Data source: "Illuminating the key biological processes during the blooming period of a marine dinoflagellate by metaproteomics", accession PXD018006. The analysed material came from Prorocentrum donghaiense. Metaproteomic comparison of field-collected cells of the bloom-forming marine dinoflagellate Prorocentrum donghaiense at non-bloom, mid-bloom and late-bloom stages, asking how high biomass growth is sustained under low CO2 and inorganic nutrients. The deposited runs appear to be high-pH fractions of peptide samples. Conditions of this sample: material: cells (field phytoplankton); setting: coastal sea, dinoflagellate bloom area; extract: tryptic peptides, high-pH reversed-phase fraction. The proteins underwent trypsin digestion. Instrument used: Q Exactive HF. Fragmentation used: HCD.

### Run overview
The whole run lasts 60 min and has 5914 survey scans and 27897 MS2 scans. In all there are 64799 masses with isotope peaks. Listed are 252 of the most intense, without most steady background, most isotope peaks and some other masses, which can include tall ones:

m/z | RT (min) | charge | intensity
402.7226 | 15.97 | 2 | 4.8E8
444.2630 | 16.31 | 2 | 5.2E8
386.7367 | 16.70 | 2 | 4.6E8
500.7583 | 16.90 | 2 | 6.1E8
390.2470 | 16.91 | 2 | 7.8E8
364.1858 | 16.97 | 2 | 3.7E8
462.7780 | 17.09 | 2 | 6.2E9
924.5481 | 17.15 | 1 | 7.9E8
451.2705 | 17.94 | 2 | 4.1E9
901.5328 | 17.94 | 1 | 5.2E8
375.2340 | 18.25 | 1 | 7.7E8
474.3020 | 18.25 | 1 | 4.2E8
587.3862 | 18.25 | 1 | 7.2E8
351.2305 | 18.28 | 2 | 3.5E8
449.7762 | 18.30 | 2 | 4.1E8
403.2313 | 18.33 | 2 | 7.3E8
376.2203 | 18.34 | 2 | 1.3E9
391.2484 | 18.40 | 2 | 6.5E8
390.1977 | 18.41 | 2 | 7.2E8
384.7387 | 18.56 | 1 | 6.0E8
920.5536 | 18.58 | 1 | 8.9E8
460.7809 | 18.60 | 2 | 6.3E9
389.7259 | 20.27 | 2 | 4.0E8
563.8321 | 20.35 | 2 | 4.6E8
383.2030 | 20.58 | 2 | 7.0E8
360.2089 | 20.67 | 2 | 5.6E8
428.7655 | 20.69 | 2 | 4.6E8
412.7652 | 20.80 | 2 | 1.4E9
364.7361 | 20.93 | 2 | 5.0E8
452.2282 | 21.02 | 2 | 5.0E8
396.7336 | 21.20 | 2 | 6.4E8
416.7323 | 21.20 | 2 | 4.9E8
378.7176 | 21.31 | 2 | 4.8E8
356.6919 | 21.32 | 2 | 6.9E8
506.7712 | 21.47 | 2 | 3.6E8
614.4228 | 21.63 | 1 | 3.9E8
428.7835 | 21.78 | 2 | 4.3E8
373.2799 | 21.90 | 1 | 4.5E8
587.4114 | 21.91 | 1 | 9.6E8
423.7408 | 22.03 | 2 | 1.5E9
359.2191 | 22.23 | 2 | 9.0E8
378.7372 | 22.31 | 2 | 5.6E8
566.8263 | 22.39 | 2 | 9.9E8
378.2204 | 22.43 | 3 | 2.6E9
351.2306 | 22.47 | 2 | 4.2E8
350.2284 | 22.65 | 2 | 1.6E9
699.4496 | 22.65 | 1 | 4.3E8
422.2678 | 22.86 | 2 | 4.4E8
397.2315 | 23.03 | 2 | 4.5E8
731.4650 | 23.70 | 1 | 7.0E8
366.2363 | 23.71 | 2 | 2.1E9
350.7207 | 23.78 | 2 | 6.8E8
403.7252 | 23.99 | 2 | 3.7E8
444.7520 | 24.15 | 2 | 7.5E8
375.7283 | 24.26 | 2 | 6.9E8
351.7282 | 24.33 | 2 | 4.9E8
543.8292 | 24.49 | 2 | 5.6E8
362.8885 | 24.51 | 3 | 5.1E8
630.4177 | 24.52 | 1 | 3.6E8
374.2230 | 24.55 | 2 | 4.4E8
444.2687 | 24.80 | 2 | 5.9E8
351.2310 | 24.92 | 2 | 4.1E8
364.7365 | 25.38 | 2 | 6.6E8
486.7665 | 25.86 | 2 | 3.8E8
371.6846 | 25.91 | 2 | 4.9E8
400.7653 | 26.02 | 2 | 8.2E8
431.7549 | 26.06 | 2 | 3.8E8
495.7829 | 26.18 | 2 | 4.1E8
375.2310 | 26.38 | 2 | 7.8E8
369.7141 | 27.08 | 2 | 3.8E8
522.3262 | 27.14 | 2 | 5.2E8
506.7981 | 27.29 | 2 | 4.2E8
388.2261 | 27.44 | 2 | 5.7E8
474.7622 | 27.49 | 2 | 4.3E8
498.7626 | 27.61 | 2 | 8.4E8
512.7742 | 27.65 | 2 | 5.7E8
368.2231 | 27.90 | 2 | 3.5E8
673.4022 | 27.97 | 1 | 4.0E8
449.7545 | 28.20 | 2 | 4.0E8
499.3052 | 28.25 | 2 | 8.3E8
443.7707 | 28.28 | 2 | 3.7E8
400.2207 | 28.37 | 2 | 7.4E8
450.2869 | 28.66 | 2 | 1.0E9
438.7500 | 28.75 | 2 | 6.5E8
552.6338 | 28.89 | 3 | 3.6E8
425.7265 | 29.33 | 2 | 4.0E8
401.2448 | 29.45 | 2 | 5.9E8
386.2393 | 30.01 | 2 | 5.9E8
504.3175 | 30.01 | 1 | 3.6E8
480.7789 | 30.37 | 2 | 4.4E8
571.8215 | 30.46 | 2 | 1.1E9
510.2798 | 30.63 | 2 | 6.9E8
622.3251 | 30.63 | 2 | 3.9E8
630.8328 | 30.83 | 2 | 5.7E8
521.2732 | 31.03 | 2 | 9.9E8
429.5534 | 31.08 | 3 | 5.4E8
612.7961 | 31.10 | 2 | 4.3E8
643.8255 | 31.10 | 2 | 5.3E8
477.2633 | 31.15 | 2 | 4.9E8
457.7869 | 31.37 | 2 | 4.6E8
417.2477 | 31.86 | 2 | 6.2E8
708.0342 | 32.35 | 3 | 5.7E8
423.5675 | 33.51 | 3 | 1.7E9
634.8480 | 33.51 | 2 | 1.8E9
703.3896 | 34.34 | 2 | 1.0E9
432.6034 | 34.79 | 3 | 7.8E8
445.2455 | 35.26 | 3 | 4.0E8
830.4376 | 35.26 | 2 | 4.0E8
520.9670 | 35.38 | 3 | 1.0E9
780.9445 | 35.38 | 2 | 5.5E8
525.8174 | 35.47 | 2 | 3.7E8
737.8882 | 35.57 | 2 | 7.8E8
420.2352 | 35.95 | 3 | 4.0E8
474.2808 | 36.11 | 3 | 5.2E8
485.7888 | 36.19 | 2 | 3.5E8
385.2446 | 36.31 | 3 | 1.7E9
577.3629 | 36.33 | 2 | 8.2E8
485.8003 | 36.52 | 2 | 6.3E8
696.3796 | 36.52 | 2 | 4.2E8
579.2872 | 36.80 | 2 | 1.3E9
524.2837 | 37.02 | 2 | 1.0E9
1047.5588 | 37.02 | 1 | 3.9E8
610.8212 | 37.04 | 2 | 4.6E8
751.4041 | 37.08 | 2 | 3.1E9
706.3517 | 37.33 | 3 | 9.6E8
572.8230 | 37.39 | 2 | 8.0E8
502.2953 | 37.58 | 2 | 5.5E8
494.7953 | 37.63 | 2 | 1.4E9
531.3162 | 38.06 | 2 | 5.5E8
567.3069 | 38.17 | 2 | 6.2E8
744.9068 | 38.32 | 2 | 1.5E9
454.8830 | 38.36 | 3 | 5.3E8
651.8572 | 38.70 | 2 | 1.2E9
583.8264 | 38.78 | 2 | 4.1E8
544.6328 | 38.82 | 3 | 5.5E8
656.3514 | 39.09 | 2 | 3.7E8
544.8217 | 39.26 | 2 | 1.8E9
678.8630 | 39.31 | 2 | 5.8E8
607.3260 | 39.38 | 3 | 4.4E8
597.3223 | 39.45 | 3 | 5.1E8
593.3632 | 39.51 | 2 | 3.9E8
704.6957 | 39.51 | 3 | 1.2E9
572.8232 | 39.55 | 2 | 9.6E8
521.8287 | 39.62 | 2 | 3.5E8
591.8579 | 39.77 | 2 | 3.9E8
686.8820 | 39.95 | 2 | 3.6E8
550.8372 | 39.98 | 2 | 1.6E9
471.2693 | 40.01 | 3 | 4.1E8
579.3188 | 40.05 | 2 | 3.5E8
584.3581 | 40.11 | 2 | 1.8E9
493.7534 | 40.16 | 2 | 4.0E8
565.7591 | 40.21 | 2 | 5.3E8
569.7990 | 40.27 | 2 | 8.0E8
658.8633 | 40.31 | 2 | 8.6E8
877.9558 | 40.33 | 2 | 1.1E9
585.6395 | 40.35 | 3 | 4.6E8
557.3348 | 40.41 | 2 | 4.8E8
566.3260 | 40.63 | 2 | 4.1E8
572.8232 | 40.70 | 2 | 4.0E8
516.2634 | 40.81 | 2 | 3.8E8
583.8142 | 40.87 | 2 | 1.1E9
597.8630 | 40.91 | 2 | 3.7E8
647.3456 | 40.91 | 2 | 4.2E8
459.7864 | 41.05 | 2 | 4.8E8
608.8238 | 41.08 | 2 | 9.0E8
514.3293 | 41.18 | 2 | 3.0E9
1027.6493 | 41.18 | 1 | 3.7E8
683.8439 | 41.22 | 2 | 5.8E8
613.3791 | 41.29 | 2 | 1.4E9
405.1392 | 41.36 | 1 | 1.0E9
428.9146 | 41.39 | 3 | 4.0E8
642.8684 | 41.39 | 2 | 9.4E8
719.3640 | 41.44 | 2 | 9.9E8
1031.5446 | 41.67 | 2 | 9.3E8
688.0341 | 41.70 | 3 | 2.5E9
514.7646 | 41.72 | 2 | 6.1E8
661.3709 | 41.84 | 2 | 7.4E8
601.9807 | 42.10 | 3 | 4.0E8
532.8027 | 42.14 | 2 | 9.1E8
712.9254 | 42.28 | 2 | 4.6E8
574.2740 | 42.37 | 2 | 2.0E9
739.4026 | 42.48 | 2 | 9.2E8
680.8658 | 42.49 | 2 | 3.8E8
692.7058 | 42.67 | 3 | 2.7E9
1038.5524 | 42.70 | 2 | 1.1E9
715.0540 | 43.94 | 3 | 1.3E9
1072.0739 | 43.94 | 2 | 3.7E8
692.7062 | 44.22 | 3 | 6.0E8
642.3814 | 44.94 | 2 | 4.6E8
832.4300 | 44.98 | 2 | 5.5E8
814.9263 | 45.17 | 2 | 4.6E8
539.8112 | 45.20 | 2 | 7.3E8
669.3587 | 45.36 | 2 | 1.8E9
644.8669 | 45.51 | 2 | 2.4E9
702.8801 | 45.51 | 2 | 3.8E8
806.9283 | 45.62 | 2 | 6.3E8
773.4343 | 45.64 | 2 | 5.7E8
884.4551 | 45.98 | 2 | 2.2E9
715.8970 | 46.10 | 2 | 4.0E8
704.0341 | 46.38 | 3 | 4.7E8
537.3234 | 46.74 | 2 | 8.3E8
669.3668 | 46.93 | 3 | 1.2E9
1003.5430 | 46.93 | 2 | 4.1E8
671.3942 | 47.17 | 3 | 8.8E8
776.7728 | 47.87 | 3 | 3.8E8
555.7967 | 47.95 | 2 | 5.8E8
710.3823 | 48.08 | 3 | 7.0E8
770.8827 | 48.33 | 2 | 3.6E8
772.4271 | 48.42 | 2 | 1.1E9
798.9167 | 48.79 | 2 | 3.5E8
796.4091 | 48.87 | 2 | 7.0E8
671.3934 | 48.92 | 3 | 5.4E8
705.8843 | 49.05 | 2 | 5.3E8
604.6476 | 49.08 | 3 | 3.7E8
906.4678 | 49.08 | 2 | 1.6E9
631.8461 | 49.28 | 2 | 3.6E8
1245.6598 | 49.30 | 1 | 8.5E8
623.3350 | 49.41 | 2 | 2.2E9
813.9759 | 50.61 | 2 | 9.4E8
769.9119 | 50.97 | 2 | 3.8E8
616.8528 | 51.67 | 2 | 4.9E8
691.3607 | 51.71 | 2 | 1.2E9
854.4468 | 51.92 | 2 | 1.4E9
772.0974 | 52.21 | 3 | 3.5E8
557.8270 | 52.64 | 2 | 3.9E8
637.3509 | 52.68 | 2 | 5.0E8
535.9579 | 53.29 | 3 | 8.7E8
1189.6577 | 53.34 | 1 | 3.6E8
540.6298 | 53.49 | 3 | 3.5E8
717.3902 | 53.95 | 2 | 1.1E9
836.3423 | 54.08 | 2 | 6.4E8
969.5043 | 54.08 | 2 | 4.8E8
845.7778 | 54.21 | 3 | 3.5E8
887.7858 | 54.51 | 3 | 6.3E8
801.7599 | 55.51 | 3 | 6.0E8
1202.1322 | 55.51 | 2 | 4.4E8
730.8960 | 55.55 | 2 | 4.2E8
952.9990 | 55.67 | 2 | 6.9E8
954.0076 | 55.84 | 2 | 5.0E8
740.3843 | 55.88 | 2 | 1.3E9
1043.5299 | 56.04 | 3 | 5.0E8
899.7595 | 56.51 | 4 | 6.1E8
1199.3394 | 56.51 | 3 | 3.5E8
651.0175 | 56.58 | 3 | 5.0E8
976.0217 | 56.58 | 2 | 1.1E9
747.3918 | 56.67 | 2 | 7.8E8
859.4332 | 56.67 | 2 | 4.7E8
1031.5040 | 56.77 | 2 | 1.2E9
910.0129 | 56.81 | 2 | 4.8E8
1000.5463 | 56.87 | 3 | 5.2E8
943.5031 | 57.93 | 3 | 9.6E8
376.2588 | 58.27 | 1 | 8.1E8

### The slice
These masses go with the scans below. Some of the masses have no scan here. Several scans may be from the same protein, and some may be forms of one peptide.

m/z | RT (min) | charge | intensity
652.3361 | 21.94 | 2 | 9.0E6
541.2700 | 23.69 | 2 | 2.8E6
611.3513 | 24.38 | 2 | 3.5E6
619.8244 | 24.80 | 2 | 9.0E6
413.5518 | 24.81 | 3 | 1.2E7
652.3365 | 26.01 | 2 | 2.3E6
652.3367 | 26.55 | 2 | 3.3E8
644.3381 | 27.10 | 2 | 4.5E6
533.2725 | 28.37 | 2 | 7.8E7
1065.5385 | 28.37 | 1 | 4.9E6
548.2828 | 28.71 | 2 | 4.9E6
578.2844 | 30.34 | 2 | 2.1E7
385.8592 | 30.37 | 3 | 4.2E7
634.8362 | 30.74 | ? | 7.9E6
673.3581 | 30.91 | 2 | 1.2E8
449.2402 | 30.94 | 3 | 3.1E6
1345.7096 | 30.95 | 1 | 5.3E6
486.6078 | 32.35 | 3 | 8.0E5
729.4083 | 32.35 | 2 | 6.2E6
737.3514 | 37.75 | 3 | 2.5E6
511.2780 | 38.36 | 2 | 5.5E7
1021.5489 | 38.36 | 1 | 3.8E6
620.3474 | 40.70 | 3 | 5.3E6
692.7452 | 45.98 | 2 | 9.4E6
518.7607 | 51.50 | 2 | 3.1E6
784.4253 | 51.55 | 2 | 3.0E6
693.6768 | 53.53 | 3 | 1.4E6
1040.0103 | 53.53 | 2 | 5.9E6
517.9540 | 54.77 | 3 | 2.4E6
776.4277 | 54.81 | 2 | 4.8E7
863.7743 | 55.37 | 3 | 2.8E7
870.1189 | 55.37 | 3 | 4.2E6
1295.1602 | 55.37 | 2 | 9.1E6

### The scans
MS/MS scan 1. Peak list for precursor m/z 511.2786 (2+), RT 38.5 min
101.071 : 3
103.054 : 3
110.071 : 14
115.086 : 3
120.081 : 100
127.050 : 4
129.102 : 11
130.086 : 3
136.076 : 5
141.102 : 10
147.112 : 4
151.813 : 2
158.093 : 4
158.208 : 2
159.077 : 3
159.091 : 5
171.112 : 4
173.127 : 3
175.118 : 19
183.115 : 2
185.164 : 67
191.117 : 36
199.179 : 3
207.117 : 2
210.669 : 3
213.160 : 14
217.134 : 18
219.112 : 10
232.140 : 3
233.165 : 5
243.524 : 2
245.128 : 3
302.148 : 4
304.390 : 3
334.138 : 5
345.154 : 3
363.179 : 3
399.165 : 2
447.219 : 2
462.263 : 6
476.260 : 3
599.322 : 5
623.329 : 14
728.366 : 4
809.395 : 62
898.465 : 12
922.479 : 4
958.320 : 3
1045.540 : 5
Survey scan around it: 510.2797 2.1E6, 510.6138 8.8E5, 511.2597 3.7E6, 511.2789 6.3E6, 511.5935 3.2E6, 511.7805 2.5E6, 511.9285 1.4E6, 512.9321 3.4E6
Top hit: VIGEFIMGR
ID confidence: high, 98%
Identified fragments:
ion	m/z
immonium F	120.081
y1-NH3	158.093
internal IG	171.112
y1	175.118
a2	185.164
b2	213.160
y2	232.140
internal GEF	334.138
y3	363.179
internal IGEF	447.219
y4	476.260
y5	623.329
y7	809.395
y8	922.479

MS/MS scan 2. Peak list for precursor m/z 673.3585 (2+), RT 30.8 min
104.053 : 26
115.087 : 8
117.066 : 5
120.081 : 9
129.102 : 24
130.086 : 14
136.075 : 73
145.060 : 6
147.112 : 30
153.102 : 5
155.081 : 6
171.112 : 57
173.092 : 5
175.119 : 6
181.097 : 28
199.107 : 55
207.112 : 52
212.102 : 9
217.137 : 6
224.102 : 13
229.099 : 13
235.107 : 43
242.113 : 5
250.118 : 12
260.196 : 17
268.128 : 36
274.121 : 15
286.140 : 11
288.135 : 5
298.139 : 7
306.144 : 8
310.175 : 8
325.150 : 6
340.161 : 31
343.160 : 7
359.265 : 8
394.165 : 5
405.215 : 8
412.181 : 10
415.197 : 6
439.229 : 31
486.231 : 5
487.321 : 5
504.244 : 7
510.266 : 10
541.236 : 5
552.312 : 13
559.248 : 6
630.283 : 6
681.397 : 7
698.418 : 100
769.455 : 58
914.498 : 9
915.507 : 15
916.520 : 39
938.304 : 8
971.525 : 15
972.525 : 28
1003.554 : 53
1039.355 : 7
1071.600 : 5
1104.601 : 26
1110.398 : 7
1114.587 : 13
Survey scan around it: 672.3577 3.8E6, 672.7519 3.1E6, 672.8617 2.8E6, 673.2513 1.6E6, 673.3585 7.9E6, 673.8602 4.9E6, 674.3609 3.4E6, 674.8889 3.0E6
Top hit: GSPTSFAPNQVIK
ID confidence: high, 99%
Identified fragments:
ion	m/z
a2	117.066
immonium F	120.081
y1-H2O	129.102
y1-NH3	130.086
b2	145.060
y1	147.112
b3-H2O	224.102
b3	242.113
y2	260.196
internal SPT-H2O	268.128
internal SPT	286.140
internal SFA-H2O	288.135
internal SFA	306.144
b4-H2O	325.150
internal PNQ	340.161
b4	343.160
y3	359.265
b5-H2O	412.181
internal PNQV	439.229
y4	487.321
internal PTSFA	504.244
internal PNQVI	552.312
b6-H2O	559.248
b7-H2O	630.283
y6-NH3	681.397
y6	698.418
y7	769.455
y8	916.520
y9	1003.554
y10	1104.601

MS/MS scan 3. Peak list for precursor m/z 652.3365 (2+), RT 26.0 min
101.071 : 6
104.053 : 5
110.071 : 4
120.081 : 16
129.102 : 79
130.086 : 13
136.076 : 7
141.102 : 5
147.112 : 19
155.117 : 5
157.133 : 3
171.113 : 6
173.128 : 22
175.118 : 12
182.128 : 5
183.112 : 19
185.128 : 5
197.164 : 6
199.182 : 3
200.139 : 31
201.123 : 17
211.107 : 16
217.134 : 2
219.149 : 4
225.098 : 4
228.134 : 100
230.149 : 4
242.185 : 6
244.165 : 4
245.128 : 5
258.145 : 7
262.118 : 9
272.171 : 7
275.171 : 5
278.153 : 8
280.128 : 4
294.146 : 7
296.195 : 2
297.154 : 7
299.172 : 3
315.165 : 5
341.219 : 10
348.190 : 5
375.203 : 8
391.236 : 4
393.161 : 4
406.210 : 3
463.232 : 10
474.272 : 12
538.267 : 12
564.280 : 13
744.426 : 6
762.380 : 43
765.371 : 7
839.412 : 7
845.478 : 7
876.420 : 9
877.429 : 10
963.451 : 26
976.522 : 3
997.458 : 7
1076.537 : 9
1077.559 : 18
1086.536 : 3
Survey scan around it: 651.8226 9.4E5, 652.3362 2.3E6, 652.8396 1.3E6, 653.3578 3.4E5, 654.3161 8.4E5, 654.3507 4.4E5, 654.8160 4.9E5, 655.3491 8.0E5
Top hit: unknown

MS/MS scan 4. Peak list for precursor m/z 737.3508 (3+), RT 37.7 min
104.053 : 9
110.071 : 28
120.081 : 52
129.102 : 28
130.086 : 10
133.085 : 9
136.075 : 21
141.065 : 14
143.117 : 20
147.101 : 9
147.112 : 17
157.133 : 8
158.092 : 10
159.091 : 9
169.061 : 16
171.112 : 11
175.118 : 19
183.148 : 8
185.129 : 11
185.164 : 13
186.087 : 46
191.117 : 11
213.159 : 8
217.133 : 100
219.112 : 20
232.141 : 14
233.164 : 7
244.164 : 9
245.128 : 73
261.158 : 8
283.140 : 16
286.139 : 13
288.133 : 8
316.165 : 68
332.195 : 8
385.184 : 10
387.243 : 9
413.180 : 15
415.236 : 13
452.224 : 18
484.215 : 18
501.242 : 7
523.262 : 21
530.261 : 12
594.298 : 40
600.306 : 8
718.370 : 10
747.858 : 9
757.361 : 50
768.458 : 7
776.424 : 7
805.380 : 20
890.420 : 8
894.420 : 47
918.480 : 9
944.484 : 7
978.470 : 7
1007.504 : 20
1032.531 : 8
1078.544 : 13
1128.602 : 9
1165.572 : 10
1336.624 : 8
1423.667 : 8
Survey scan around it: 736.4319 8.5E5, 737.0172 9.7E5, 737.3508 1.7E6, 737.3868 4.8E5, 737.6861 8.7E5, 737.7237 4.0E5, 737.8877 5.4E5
Top hit: ANPFAVDASGNSALHYAAGYGR as its M+1 isotope
ID confidence: high, 99%
Identified fragments:
ion	m/z
immonium H	110.071
immonium F	120.081
immonium Y	136.075
internal AV-CO	143.117
internal AL-CO	157.133
a2	158.092
b2-NH3	169.061
internal AV	171.112
y1	175.118
internal AL	185.129
b2	186.087
internal FA-CO	191.117
internal PF-CO	217.133
internal FA	219.112
y2	232.141
internal PF	245.128
b3	283.140
internal AVD	286.139
internal PFA	316.165
b4-NH3	413.180
internal PFAV	415.236
y4	452.224
b5-NH3	484.215
b5	501.242
y5	523.262
internal PFAVD	530.261
y6	594.298
y15 2+	747.858
y7	757.361
y18 2+	890.420
y8	894.420
y9	1007.504
y10	1078.544
y11	1165.572
y14	1423.667

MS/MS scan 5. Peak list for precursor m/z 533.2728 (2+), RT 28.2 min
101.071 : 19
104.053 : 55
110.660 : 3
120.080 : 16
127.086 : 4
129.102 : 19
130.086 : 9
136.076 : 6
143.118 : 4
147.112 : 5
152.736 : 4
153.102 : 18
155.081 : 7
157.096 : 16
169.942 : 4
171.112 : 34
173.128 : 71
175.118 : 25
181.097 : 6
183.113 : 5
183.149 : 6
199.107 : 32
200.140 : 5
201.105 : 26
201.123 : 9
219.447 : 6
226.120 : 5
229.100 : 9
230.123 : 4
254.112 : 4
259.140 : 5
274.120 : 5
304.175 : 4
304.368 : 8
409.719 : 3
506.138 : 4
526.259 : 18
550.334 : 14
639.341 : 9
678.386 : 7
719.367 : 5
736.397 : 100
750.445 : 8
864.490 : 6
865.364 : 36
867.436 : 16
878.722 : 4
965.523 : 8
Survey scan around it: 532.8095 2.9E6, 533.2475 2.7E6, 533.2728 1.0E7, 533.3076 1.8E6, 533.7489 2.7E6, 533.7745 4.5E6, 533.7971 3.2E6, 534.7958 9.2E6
Top hit: TPMPLSYTR
ID confidence: high, 99%
Identified fragments:
ion	m/z
immonium M	104.053
immonium Y	136.076
a2	171.112
internal LS-CO	173.128
y1	175.118
b2-H2O	181.097
internal LS-H2O	183.113
b2	199.107
internal PM-CO	201.105
internal LS	201.123
internal PM	229.100
y2-NH3	259.140
y4	526.259
y5	639.341
y6-NH3	719.367
y6	736.397
y7	867.436

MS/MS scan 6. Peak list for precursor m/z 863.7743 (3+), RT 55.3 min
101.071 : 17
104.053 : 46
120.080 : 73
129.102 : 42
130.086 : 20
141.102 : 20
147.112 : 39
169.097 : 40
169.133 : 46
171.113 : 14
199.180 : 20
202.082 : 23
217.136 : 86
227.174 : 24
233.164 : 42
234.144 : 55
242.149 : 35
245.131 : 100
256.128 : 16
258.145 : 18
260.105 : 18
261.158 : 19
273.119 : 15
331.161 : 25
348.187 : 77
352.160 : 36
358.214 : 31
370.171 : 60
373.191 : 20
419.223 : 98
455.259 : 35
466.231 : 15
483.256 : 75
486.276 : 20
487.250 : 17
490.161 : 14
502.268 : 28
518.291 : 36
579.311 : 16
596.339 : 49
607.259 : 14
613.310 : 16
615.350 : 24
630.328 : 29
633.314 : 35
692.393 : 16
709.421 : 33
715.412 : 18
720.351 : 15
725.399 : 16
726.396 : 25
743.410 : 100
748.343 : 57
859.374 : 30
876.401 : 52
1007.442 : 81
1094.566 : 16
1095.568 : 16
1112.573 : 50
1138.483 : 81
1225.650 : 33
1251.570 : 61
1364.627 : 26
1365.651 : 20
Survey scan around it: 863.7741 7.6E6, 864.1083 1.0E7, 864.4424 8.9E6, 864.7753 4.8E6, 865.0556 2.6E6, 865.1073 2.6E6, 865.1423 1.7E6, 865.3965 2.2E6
Top hit: LMLQSGIPASNIILMMQDDVANSK
ID confidence: high, 99%
Identified fragments:
ion	m/z
immonium Q	101.071
immonium M	104.053
y1-H2O	129.102
y1-NH3	130.086
internal PA-CO	141.102
y1	147.112
internal PA	169.097
internal GI	171.113
internal II-CO	199.180
internal SN	202.082
a2	217.136
internal II	227.174
y2	234.144
internal LQ	242.149
b2	245.131
internal PAS	256.128
internal SGI	258.145
internal MQ	260.105
internal QSG	273.119
y3-NH3	331.161
y3	348.187
b3	358.214
internal PASN	370.171
internal MLQ	373.191
y4	419.223
internal PASNI	483.256
b4	486.276
internal MQDD	490.161
y5	518.291
internal PASNII	596.339
b6	630.328
y6	633.314
a7	715.412
b7-H2O	725.399
b7	743.410
y7	748.343
y8-NH3	859.374
y8	876.401
y9	1007.442
b11-H2O	1094.566
b11-H2O M+1	1095.568
b11	1112.573
y10	1138.483
b12	1225.650
y11	1251.570

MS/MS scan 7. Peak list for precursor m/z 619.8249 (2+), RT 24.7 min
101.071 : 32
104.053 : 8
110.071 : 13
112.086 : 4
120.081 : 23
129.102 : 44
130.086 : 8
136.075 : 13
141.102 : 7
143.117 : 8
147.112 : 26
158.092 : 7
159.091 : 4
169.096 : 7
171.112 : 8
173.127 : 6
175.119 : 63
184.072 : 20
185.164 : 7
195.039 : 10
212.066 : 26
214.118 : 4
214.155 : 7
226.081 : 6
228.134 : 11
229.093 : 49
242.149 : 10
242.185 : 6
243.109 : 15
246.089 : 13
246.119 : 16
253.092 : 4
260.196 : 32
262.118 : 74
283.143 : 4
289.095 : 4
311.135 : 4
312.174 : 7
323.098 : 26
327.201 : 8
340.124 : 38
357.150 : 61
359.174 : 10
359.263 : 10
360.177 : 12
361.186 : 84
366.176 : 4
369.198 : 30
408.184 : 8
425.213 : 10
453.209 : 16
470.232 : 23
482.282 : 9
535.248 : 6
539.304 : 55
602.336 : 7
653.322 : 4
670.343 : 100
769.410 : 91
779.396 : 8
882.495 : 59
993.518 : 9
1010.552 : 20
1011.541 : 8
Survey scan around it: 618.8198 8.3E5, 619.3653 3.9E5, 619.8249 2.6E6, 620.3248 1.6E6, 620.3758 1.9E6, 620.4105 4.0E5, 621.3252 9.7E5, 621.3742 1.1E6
Top hit: NNQLVMGIGHR
ID confidence: high, 99%
Identified fragments:
ion	m/z
immonium Q	101.071
immonium M	104.053
immonium H	110.071
immonium R-NH3	112.086
internal GI-CO	143.117
y1-NH3	158.092
internal GI	171.112
y1	175.119
b2-NH3	212.066
internal QL-CO	214.155
internal GIG	228.134
b2	229.093
internal QL	242.149
internal NQ	243.109
y2	312.174
b3-NH3	340.124
b3	357.150
internal MGIG	359.174
y3	369.198
b4-NH3	453.209
b4	470.232
y4	482.282
y5	539.304
y6-NH3	653.322
y6	670.343
y7	769.410
y8	882.495
y9-NH3	993.518
y9	1010.552

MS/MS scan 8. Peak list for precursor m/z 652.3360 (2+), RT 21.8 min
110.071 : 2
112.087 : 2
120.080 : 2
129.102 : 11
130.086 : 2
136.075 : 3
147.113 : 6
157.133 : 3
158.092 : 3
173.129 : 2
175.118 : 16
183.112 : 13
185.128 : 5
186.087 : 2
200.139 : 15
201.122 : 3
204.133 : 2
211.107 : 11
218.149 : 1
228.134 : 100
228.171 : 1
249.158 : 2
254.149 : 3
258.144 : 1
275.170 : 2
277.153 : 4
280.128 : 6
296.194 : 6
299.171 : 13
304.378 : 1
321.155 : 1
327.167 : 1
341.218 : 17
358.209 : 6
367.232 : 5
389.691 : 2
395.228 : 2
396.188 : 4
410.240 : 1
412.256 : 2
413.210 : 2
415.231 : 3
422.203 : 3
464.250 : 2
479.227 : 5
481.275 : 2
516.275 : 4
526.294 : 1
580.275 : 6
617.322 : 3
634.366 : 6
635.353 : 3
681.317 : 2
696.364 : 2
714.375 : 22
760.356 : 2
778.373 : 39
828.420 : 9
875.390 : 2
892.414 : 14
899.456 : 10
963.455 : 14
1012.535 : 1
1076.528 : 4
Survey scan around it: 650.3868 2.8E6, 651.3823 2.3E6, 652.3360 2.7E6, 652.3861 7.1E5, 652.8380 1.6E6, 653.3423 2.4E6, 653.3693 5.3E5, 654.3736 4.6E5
Top hit: LNIANPTTGM(+15.99)QK
ID confidence: high, 99%
Identified fragments:
ion	m/z
y1-H2O	129.102
y1-NH3	130.086
y1	147.113
internal IA-CO	157.133
internal AN-CO	158.092
internal IA	185.128
internal AN	186.087
a2	200.139
b2-NH3	211.107
b2	228.134
y2-NH3	258.144
y2	275.170
internal NIA	299.171
b3	341.218
y3-CH4SO	358.209
y7 2+	389.691
b4-NH3	395.228
b4	412.256
internal NIAN	413.210
y4-CH4SO	415.231
y3	422.203
y4	479.227
y5-CH4SO	516.275
b5	526.294
y5	580.275
y6-CH4SO	617.322
y6	681.317
y7-CH4SO	714.375
y7-H2O	760.356
y7	778.373
y8-CH4SO	828.420
y8-NH3	875.390
y8	892.414
y9-CH4SO	899.456
y9	963.455
y10-CH4SO	1012.535
y10	1076.528

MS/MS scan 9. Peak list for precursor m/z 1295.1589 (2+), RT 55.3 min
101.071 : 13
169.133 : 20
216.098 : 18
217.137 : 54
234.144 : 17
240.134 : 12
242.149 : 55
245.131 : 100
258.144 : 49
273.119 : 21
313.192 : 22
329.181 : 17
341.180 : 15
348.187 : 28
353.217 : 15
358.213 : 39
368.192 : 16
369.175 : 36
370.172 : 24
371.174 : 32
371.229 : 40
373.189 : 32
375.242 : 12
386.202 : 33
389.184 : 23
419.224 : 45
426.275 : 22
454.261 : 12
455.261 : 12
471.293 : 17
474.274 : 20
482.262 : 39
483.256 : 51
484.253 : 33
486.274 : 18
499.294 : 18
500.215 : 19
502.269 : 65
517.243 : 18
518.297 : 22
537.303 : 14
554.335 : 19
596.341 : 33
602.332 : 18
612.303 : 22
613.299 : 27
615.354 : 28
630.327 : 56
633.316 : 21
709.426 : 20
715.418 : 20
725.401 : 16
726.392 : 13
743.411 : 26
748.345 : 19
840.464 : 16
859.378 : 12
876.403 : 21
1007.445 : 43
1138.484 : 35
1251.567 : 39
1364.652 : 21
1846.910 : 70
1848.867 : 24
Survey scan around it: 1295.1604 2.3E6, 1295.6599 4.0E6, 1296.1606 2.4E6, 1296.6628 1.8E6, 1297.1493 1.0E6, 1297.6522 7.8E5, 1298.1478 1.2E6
Same neutral mass as scan 6, in a different charge state and at about the same time. Recurring here: scan 6's y4, y5, y6, y7, y8, y9, y10 and y11.
Top hit: LMLQSGIPASNIILMMQDDVANSK
ID confidence: high, 99%
Identified fragments:
ion	m/z
immonium Q	101.071
internal QS	216.098
a2	217.137
y2	234.144
internal SGI-H2O	240.134
internal LQ	242.149
b2	245.131
internal SGI	258.144
internal QSG	273.119
internal LQS	329.181
y3	348.187
b3	358.213
internal PASN	370.172
internal MLQ	373.189
internal LQSG	386.202
y4	419.224
internal PASNI	483.256
b4	486.274
y5	518.297
internal PASNII	596.341
a6	602.332
b6-NH3	613.299
b6	630.327
y6	633.316
a7	715.418
b7-H2O	725.401
b7	743.411
y7	748.345
b8	840.464
y8-NH3	859.378
y8	876.403
y9	1007.445
y10	1138.484
y11	1251.567
y12	1364.652
y17	1846.910

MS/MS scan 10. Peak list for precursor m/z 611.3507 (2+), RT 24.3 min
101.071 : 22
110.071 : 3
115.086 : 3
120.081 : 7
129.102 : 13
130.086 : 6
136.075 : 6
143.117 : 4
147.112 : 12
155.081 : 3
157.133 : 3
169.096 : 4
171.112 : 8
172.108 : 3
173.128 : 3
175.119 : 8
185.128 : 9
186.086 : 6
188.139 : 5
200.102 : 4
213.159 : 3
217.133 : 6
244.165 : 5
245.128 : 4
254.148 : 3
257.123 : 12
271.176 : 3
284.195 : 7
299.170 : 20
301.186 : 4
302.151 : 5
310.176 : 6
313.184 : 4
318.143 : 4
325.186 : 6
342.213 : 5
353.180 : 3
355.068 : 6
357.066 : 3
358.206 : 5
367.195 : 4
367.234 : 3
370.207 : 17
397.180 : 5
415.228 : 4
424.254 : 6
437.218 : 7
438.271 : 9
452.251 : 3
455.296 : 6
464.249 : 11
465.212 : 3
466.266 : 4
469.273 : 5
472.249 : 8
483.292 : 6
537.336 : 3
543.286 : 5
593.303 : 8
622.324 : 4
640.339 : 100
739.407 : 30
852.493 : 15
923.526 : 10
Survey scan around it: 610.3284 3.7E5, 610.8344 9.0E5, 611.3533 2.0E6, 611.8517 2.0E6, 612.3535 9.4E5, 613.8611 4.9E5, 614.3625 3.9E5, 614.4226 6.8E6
Top hit: LGQALVPAGGGGPK
ID confidence: high, 99%
Identified fragments:
ion	m/z
immonium Q	101.071
y1-H2O	129.102
y1-NH3	130.086
a2	143.117
y1	147.112
internal GP	155.081
internal AL-CO	157.133
internal PA	169.096
b2	171.112
internal QA-CO	172.108
internal AL	185.128
internal GQ	186.086
internal QA	200.102
internal LV	213.159
y2	244.165
internal GQA	257.123
a3	271.176
internal ALV	284.195
b3	299.170
y3	301.186
internal QAL	313.184
internal VPAG	325.186
a4	342.213
b4-NH3	353.180
y4	358.206
b4	370.207
internal PAGGGG	397.180
y5	415.228
a5	455.296
b5-NH3	466.266
y6	472.249
b5	483.292
y7	543.286
y8	640.339
y9	739.407
y10	852.493
y11	923.526

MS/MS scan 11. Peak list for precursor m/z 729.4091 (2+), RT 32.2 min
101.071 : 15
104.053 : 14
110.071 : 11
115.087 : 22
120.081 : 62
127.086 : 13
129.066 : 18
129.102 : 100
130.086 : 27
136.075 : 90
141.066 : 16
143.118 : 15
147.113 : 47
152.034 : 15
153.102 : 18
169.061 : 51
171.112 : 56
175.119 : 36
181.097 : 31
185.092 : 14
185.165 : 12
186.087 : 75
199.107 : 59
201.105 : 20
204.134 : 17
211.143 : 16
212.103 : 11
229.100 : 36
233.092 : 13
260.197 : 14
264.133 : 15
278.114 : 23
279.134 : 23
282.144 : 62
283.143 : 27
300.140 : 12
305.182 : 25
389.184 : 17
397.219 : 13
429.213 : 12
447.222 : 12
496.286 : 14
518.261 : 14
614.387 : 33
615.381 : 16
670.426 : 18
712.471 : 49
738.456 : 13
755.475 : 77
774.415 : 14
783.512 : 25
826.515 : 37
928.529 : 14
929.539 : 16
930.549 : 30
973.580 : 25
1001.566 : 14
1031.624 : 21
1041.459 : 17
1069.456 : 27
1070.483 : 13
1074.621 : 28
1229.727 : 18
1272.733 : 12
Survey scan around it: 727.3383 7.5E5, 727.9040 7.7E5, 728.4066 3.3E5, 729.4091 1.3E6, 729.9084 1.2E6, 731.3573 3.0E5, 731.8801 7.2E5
Top hit: GQPTTFAPK(+43.01)QVIK
ID confidence: fairly high, 90%
Identified fragments:
ion	m/z
immonium Q	101.071
immonium F	120.081
y1-H2O	129.102
y1-NH3	130.086
y1	147.113
b2-NH3	169.061
b2	186.087
y2	260.197
b3	283.143
internal PK(+43.01)Q	397.219
internal PTTF	447.222
internal PK(+43.01)QV	496.286
internal PTTFA	518.261
y6-NH3	738.456
y6	755.475
y7	826.515
y8	973.580
y9	1074.621
y11	1272.733

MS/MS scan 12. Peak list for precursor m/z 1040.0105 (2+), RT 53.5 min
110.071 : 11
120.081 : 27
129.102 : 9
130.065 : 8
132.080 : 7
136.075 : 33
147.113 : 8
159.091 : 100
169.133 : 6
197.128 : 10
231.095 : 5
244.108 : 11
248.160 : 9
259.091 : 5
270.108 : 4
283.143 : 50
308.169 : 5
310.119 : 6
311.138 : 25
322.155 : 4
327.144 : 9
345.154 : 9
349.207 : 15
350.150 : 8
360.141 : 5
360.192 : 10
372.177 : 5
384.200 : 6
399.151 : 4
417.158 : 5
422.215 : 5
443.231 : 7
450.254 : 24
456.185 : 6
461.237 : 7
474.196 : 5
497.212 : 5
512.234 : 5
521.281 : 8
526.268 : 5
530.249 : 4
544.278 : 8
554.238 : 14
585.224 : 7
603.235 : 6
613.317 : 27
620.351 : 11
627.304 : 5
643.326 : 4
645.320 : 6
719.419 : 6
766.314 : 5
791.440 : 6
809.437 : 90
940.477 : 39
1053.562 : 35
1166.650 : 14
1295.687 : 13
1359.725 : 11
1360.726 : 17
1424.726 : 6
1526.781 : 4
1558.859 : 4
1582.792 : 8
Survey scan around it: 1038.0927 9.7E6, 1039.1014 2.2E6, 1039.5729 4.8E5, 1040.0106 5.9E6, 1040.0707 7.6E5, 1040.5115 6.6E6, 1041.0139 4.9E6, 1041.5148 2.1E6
Top hit: FYWGTEEILMPVYTTTK
ID confidence: high, 99%
Identified fragments:
ion	m/z
immonium F	120.081
y1-H2O	129.102
immonium Y	136.075
y1	147.113
immonium W	159.091
internal PV-CO	169.133
internal PV	197.128
internal TE	231.095
internal WG	244.108
y2	248.160
internal EE	259.091
a2	283.143
b2	311.138
internal YW-CO	322.155
internal WGT-H2O	327.144
internal WGT	345.154
y3	349.207
internal YW	350.150
internal TEE	360.141
internal PVY	360.192
internal EEI	372.177
internal GTEE	417.158
y4	450.254
internal PVYT	461.237
internal WGTE	474.196
b3	497.212
b4	554.238
y5	613.317
b6-H2O	766.314
y7	809.437
y8	940.477
y9	1053.562
y10	1166.650
y11	1295.687
y12	1424.726
y14	1582.792

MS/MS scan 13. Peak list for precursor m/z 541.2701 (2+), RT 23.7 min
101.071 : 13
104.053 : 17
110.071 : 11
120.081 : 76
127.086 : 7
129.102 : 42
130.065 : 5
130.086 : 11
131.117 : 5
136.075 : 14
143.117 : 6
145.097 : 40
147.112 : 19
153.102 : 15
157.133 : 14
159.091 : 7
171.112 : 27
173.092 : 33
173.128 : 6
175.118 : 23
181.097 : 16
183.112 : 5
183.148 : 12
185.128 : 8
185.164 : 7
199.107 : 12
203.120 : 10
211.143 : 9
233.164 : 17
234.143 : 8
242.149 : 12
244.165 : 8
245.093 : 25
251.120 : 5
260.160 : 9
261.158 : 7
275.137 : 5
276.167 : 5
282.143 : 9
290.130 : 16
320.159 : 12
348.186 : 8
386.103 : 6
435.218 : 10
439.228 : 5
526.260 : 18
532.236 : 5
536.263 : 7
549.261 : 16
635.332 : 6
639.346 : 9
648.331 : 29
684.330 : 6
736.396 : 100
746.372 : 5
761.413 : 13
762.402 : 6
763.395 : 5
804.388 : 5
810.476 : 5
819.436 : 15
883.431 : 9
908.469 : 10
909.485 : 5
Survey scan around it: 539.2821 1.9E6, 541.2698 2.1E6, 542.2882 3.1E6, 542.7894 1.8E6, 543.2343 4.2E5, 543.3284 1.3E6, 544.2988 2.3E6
Relative to scan 5, the neutral mass is about 15.99 Da heavier. Shared peaks include that scan's b2, y1, y4, y5 and y6. Shifted by that mass: that scan's y7 to 883.431.
Top hit: TPM(+15.99)PLSYTR
ID confidence: high, 99%
Identified fragments:
ion	m/z
immonium M	104.053
immonium Y	136.075
a2	171.112
y1	175.118
b2-H2O	181.097
b2	199.107
y2	276.167
b3-CH4SO	282.143
y3	439.228
y4	526.260
y5	639.346
y6	736.396
y7-CH4SO	819.436
y7	883.431

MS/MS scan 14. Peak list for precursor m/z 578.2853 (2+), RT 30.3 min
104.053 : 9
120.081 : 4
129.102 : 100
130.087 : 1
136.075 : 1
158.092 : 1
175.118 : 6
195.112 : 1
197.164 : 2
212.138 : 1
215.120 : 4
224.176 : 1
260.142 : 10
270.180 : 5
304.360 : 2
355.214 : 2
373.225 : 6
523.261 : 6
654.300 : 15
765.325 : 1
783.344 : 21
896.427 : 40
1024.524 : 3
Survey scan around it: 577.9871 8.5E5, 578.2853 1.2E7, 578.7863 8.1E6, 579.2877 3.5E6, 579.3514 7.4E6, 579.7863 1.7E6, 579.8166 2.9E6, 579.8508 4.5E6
Top hit: MKLEMSNFR
ID confidence: high, 99%
Identified fragments:
ion	m/z
immonium M	104.053
immonium F	120.081
y1-NH3	158.092
y1	175.118
b2	260.142
b3-H2O	355.214
b3	373.225
y4	523.261
y5	654.300
y6-H2O	765.325
y6	783.344
y7	896.427
y8	1024.524

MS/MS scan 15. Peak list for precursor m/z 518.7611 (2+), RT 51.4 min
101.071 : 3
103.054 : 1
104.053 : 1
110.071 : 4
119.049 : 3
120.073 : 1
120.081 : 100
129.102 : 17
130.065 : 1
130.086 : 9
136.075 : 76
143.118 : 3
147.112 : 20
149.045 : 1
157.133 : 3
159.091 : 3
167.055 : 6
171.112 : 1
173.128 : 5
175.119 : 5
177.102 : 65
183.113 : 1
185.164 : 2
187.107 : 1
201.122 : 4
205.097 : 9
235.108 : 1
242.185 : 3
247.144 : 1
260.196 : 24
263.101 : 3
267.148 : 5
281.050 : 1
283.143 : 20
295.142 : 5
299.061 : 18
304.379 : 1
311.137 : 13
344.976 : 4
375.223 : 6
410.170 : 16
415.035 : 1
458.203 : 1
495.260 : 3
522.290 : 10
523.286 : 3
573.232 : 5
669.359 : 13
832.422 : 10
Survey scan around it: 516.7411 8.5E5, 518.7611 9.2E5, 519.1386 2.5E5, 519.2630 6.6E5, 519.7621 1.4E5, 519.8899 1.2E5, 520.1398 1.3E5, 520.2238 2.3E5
Top hit: GFYFFDIK
ID confidence: high, 99%
Identified fragments:
ion	m/z
immonium F	120.081
y1-H2O	129.102
y1-NH3	130.086
immonium Y	136.075
y1	147.112
a2	177.102
b2	205.097
internal FD-CO	235.108
y2-H2O	242.185
y2	260.196
internal FD	263.101
internal FF-CO	267.148
internal FY-CO	283.143
internal FF	295.142
internal FY	311.137
y3	375.223
internal FFD	410.170
y4	522.290
internal YFFD	573.232
y5	669.359
y6	832.422

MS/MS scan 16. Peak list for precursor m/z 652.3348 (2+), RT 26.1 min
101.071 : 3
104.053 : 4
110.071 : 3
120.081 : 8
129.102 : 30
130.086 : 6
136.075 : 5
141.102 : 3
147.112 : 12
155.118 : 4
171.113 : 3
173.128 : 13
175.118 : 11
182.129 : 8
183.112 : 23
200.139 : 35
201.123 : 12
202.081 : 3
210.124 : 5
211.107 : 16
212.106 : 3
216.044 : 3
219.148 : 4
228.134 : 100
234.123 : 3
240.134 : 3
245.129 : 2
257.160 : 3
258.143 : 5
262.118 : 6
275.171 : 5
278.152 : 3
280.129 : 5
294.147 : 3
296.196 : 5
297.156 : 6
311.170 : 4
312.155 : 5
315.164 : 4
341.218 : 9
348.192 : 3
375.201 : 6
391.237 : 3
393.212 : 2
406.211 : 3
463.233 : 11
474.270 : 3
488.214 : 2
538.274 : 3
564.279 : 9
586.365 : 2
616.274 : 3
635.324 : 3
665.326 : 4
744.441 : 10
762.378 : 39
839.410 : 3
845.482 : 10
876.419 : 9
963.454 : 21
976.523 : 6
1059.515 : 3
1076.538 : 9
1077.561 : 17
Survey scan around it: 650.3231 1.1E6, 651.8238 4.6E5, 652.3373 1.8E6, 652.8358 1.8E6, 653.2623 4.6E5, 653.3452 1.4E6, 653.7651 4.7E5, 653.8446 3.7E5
Top hit: no confident match

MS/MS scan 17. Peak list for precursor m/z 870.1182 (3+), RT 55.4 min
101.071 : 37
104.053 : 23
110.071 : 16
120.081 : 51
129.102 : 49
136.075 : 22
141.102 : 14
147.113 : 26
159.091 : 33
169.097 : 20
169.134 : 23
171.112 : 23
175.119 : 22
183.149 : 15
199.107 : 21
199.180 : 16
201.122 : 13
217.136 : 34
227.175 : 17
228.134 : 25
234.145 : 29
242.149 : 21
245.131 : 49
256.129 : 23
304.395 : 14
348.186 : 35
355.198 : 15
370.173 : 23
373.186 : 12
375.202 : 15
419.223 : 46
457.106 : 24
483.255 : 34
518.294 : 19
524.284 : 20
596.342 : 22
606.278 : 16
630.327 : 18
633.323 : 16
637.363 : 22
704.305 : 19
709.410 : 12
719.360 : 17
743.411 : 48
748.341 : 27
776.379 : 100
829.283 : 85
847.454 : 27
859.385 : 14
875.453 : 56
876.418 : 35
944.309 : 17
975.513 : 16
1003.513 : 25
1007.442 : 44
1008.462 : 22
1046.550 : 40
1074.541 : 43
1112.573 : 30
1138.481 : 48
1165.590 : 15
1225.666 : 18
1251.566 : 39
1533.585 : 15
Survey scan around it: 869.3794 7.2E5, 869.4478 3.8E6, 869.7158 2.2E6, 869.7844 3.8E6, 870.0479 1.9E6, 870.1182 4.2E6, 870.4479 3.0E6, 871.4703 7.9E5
Top hit: LMLQSGIP(+15.99)ASNIILMMQDDVANSK as its M+3 isotope
ID confidence: medium, 80%
Other contenders: LMLQSGIPASNIILM(+15.99)MQDDVANSK as its M+3 isotope (very low, 10%)
These differ only in where the modification sits.
Identified fragments, taking the likeliest candidate:
ion	m/z
immonium Q	101.071
immonium M	104.053
y1-H2O	129.102
y1	147.113
a2	217.136
y2	234.145
b2	245.131
y3	348.186
internal GIP(+15.99)A	355.198
y4	419.223
y5	518.294
b6	630.327
y6	633.323
b7	743.411
y7	748.341
y8-NH3	859.385
y8	876.418
y9	1007.442
y10	1138.481
y11	1251.566

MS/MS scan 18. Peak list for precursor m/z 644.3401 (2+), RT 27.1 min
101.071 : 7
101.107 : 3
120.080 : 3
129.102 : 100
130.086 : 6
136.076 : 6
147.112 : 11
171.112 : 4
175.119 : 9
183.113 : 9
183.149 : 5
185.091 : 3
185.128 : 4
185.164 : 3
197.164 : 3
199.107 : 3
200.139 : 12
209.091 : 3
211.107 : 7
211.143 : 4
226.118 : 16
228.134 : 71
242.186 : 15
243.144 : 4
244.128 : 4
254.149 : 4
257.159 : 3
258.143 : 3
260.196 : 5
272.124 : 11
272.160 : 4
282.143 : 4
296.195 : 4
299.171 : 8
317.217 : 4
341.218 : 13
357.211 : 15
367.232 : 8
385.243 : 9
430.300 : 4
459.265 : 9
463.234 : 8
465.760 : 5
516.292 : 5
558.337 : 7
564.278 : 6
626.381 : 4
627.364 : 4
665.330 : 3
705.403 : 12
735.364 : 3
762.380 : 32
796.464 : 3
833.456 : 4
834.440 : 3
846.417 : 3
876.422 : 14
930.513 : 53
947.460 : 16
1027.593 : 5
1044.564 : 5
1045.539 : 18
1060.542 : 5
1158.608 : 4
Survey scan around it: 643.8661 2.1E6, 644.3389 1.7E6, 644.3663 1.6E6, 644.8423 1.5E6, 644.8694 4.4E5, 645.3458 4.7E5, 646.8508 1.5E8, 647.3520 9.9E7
Against scan 8, this peptide measures about 15.99 Da lighter. The peaks in common include that scan's b2, b3 and y1. Shifted by that mass: that scan's y4 to 463.234, y5 to 564.278, y6 to 665.330, y7 to 762.380, y8 to 876.422.
Top hit: LNIANPTTGMQK
ID confidence: high, 99%
Identified fragments:
ion	m/z
immonium Q	101.071
immonium K	101.107
y1-H2O	129.102
y1-NH3	130.086
y1	147.112
a2	200.139
b2-NH3	211.107
b2	228.134
y2-H2O	257.159
y2-NH3	258.143
internal NIA	299.171
b3	341.218
y4	463.234
y5	564.278
y6	665.330
y7	762.380
y8	876.422
y9	947.460
y10	1060.542

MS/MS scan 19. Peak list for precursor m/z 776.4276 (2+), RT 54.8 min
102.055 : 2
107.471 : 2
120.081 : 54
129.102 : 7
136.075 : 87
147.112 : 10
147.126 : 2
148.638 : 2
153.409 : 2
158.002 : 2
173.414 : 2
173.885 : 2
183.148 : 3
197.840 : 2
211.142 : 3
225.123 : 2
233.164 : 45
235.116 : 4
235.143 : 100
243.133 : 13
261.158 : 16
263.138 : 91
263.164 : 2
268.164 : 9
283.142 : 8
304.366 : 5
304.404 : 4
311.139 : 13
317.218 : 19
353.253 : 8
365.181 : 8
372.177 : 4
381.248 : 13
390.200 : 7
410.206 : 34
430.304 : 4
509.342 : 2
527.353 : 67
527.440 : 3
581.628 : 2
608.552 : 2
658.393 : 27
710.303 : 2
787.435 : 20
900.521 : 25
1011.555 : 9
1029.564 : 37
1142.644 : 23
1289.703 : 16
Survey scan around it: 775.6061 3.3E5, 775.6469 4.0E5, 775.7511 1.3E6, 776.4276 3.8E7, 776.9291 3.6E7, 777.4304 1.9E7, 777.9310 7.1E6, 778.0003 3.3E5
Top hit: VYFIELEMPLGLK
ID confidence: high, 99%
Identified fragments:
ion	m/z
immonium E	102.055
immonium F	120.081
y1-H2O	129.102
immonium Y	136.075
y1	147.112
internal PL-CO	183.148
internal PL	211.142
internal IE-H2O	225.123
internal FI-CO	233.164
a2	235.143
internal IE	243.133
internal FI	261.158
b2	263.138
internal PLG	268.164
internal YF-CO	283.142
internal YF	311.139
y3	317.218
internal ELE	372.177
internal PLGL	381.248
internal FIE	390.200
b3	410.206
y4	430.304
y5	527.353
y6	658.393
y7	787.435
y8	900.521
y9-H2O	1011.555
y9	1029.564
y10	1142.644
y11	1289.703

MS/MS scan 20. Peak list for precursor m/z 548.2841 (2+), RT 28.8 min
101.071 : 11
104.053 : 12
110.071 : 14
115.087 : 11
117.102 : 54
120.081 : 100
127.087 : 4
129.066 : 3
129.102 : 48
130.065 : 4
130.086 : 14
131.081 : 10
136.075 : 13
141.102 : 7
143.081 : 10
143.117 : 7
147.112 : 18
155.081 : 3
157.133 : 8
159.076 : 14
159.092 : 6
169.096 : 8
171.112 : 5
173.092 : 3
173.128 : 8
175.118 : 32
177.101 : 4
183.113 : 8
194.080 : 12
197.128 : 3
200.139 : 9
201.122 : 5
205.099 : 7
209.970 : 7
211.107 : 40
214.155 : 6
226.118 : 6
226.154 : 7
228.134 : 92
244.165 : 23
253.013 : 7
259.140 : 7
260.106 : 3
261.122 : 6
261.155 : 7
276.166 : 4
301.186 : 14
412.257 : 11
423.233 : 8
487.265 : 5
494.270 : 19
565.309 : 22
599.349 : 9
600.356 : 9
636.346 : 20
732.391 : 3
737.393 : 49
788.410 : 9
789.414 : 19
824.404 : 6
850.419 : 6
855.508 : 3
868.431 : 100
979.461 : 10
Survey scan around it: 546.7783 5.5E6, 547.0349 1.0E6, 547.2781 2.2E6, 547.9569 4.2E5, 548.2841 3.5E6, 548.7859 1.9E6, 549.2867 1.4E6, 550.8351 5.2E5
Top hit: VQMTAAAFTR
ID confidence: high, 99%
Identified fragments:
ion	m/z
immonium Q	101.071
immonium M	104.053
internal AA-CO	115.087
immonium F	120.081
internal AA	143.081
internal TA-H2O	155.081
internal TA	173.092
y1	175.118
a2	200.139
b2-NH3	211.107
b2	228.134
y2-NH3	259.140
internal QM	260.106
y2	276.166
y3	423.233
y4	494.270
y5	565.309
y6	636.346
y7	737.393
y8-H2O	850.419
y8	868.431
y9-NH3	979.461

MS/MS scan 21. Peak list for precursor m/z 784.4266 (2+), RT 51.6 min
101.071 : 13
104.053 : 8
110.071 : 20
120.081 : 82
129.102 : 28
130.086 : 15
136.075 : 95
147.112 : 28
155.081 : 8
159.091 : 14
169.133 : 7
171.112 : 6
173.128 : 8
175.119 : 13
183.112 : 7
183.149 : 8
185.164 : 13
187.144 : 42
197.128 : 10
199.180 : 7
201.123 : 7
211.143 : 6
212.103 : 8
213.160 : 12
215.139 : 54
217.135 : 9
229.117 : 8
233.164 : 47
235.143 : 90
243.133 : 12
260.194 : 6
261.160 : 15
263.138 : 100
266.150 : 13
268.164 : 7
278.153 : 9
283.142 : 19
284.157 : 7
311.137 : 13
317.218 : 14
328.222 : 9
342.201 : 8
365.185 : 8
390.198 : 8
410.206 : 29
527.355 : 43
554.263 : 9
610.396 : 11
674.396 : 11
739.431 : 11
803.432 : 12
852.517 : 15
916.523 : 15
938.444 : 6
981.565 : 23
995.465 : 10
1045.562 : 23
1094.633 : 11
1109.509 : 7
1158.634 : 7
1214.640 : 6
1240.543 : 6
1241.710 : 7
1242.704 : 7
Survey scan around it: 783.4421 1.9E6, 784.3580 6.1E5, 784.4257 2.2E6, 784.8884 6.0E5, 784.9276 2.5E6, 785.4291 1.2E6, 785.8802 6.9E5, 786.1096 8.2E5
Compared with scan 19, the neutral mass is about 16.00 Da heavier. Recurring here: scan 19's b2, b3, y1, y3 and y5. Shifted by that mass: scan 19's y6 to 674.396, y7 to 803.432, y8 to 916.523, y9 to 1045.562, y10 to 1158.634.
Top hit: VYFIELEM(+15.99)PLGLK
ID confidence: high, 99%
Identified fragments:
ion	m/z
immonium M	104.053
immonium F	120.081
y1-H2O	129.102
y1-NH3	130.086
immonium Y	136.075
y1	147.112
internal LG	171.112
internal PL-CO	183.149
internal PL	211.143
internal IE-CO	215.139
internal FI-CO	233.164
a2	235.143
internal IE	243.133
y2	260.194
internal FI	261.160
b2	263.138
internal PLG	268.164
internal YF-CO	283.142
internal YF	311.137
y3	317.218
b3	410.206
y5	527.355
y6-CH4SO	610.396
y6	674.396
y7-CH4SO	739.431
y7	803.432
y8-CH4SO	852.517
y8	916.523
y9-CH4SO	981.565
y9	1045.562
y10	1158.634
y11-CH4SO	1241.710
y11-CH4SO M+1	1242.704

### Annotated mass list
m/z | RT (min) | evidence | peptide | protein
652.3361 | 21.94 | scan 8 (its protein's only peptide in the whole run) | LNIANPTTGM(+15.99)QK | 40S ribosomal protein S6 (A0ABN9TZ32) (rests on one peptide)
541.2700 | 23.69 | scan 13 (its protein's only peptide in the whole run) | TPM(+15.99)PLSYTR | CCHC-type domain-containing protein (A0ABN9WHN7) (rests on one peptide)
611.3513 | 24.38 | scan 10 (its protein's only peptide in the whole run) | LGQALVPAGGGGPK | Uncharacterized protein (A0ABN9V9T0) (rests on one peptide)
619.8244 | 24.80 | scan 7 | NNQLVMGIGHR | ATP-citrate synthase (A0ABN9QJ18)
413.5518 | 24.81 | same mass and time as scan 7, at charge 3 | NNQLVMGIGHR | ATP-citrate synthase (A0ABN9QJ18)
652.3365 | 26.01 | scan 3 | unknown | -
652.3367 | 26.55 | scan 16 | unknown | -
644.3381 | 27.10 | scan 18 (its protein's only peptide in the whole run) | LNIANPTTGMQK | 40S ribosomal protein S6 (A0ABN9TZ32) (rests on one peptide)
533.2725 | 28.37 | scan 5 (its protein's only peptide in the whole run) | TPMPLSYTR | CCHC-type domain-containing protein (A0ABN9WHN7) (rests on one peptide)
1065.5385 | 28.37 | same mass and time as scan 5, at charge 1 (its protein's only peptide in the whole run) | TPMPLSYTR | CCHC-type domain-containing protein (A0ABN9WHN7) (rests on one peptide)
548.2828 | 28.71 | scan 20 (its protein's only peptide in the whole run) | VQMTAAAFTR | Inositol hexakisphosphate and diphosphoinositol-pentakisphosphate kinase (A0ABN9Q8V7) (rests on one peptide)
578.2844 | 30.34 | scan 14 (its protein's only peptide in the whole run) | MKLEMSNFR | GrpE protein homolog (A0ABN9W603) (rests on one peptide)
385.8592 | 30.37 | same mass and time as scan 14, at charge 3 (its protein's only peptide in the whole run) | MKLEMSNFR | GrpE protein homolog (A0ABN9W603) (rests on one peptide)
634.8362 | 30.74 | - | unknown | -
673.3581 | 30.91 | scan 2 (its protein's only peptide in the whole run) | GSPTSFAPNQVIK | peptidylprolyl isomerase (A0ABN9VK20) (rests on one peptide)
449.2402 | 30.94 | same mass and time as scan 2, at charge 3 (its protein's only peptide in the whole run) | GSPTSFAPNQVIK | peptidylprolyl isomerase (A0ABN9VK20) (rests on one peptide)
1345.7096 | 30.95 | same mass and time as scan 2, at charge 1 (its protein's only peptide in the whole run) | GSPTSFAPNQVIK | peptidylprolyl isomerase (A0ABN9VK20) (rests on one peptide)
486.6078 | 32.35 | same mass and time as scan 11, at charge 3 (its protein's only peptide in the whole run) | GQPTTFAPK(+43.01)QVIK | peptidylprolyl isomerase (A0ABN9QC36) (rests on one peptide)
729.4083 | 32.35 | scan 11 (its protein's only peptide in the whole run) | GQPTTFAPK(+43.01)QVIK | peptidylprolyl isomerase (A0ABN9QC36) (rests on one peptide)
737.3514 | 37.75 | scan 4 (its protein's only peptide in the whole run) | ANPFAVDASGNSALHYAAGYGR as its M+1 isotope | Ankyrin repeat domain-containing protein (A0ABN9XTP6) (rests on one peptide)
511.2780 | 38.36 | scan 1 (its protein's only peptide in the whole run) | VIGEFIMGR | Uncharacterized protein (A0ABN9TZZ2) (rests on one peptide)
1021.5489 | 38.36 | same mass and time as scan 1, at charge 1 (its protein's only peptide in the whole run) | VIGEFIMGR | Uncharacterized protein (A0ABN9TZZ2) (rests on one peptide)
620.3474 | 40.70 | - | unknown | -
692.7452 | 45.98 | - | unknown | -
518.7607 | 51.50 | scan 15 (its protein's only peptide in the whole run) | GFYFFDIK | Ubiquitin-conjugating enzyme E2 Z (A0ABN9TQ61) (rests on one peptide)
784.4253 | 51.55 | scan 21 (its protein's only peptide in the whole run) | VYFIELEM(+15.99)PLGLK | PDZ domain-containing protein (A0ABN9SSG9) (rests on one peptide)
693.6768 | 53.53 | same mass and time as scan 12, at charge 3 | FYWGTEEILMPVYTTTK | ATP-citrate synthase (A0ABN9QJ18)
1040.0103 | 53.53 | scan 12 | FYWGTEEILMPVYTTTK | ATP-citrate synthase (A0ABN9QJ18)
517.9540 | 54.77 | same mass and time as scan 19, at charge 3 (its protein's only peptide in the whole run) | VYFIELEMPLGLK | PDZ domain-containing protein (A0ABN9SSG9) (rests on one peptide)
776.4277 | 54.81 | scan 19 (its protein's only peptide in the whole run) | VYFIELEMPLGLK | PDZ domain-containing protein (A0ABN9SSG9) (rests on one peptide)
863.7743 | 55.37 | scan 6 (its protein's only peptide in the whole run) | LMLQSGIPASNIILMMQDDVANSK | Legumain (A0ABN9SG09) (rests on one peptide)
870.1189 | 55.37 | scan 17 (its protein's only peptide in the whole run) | LMLQSGIP(+15.99)ASNIILMMQDDVANSK as its M+3 isotope (site uncertain) | Legumain (A0ABN9SG09) (rests on one peptide)
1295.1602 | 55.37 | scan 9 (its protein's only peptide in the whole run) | LMLQSGIPASNIILMMQDDVANSK | Legumain (A0ABN9SG09) (rests on one peptide)

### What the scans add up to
- Scans 7 and 12: 2 peptides of ATP-citrate synthase (PCOR1329_LOCUS11703, A0ABN9QJ18, Prorocentrum cordatum). These scans cover residues 524-540 and 949-959 of its 1084 residues.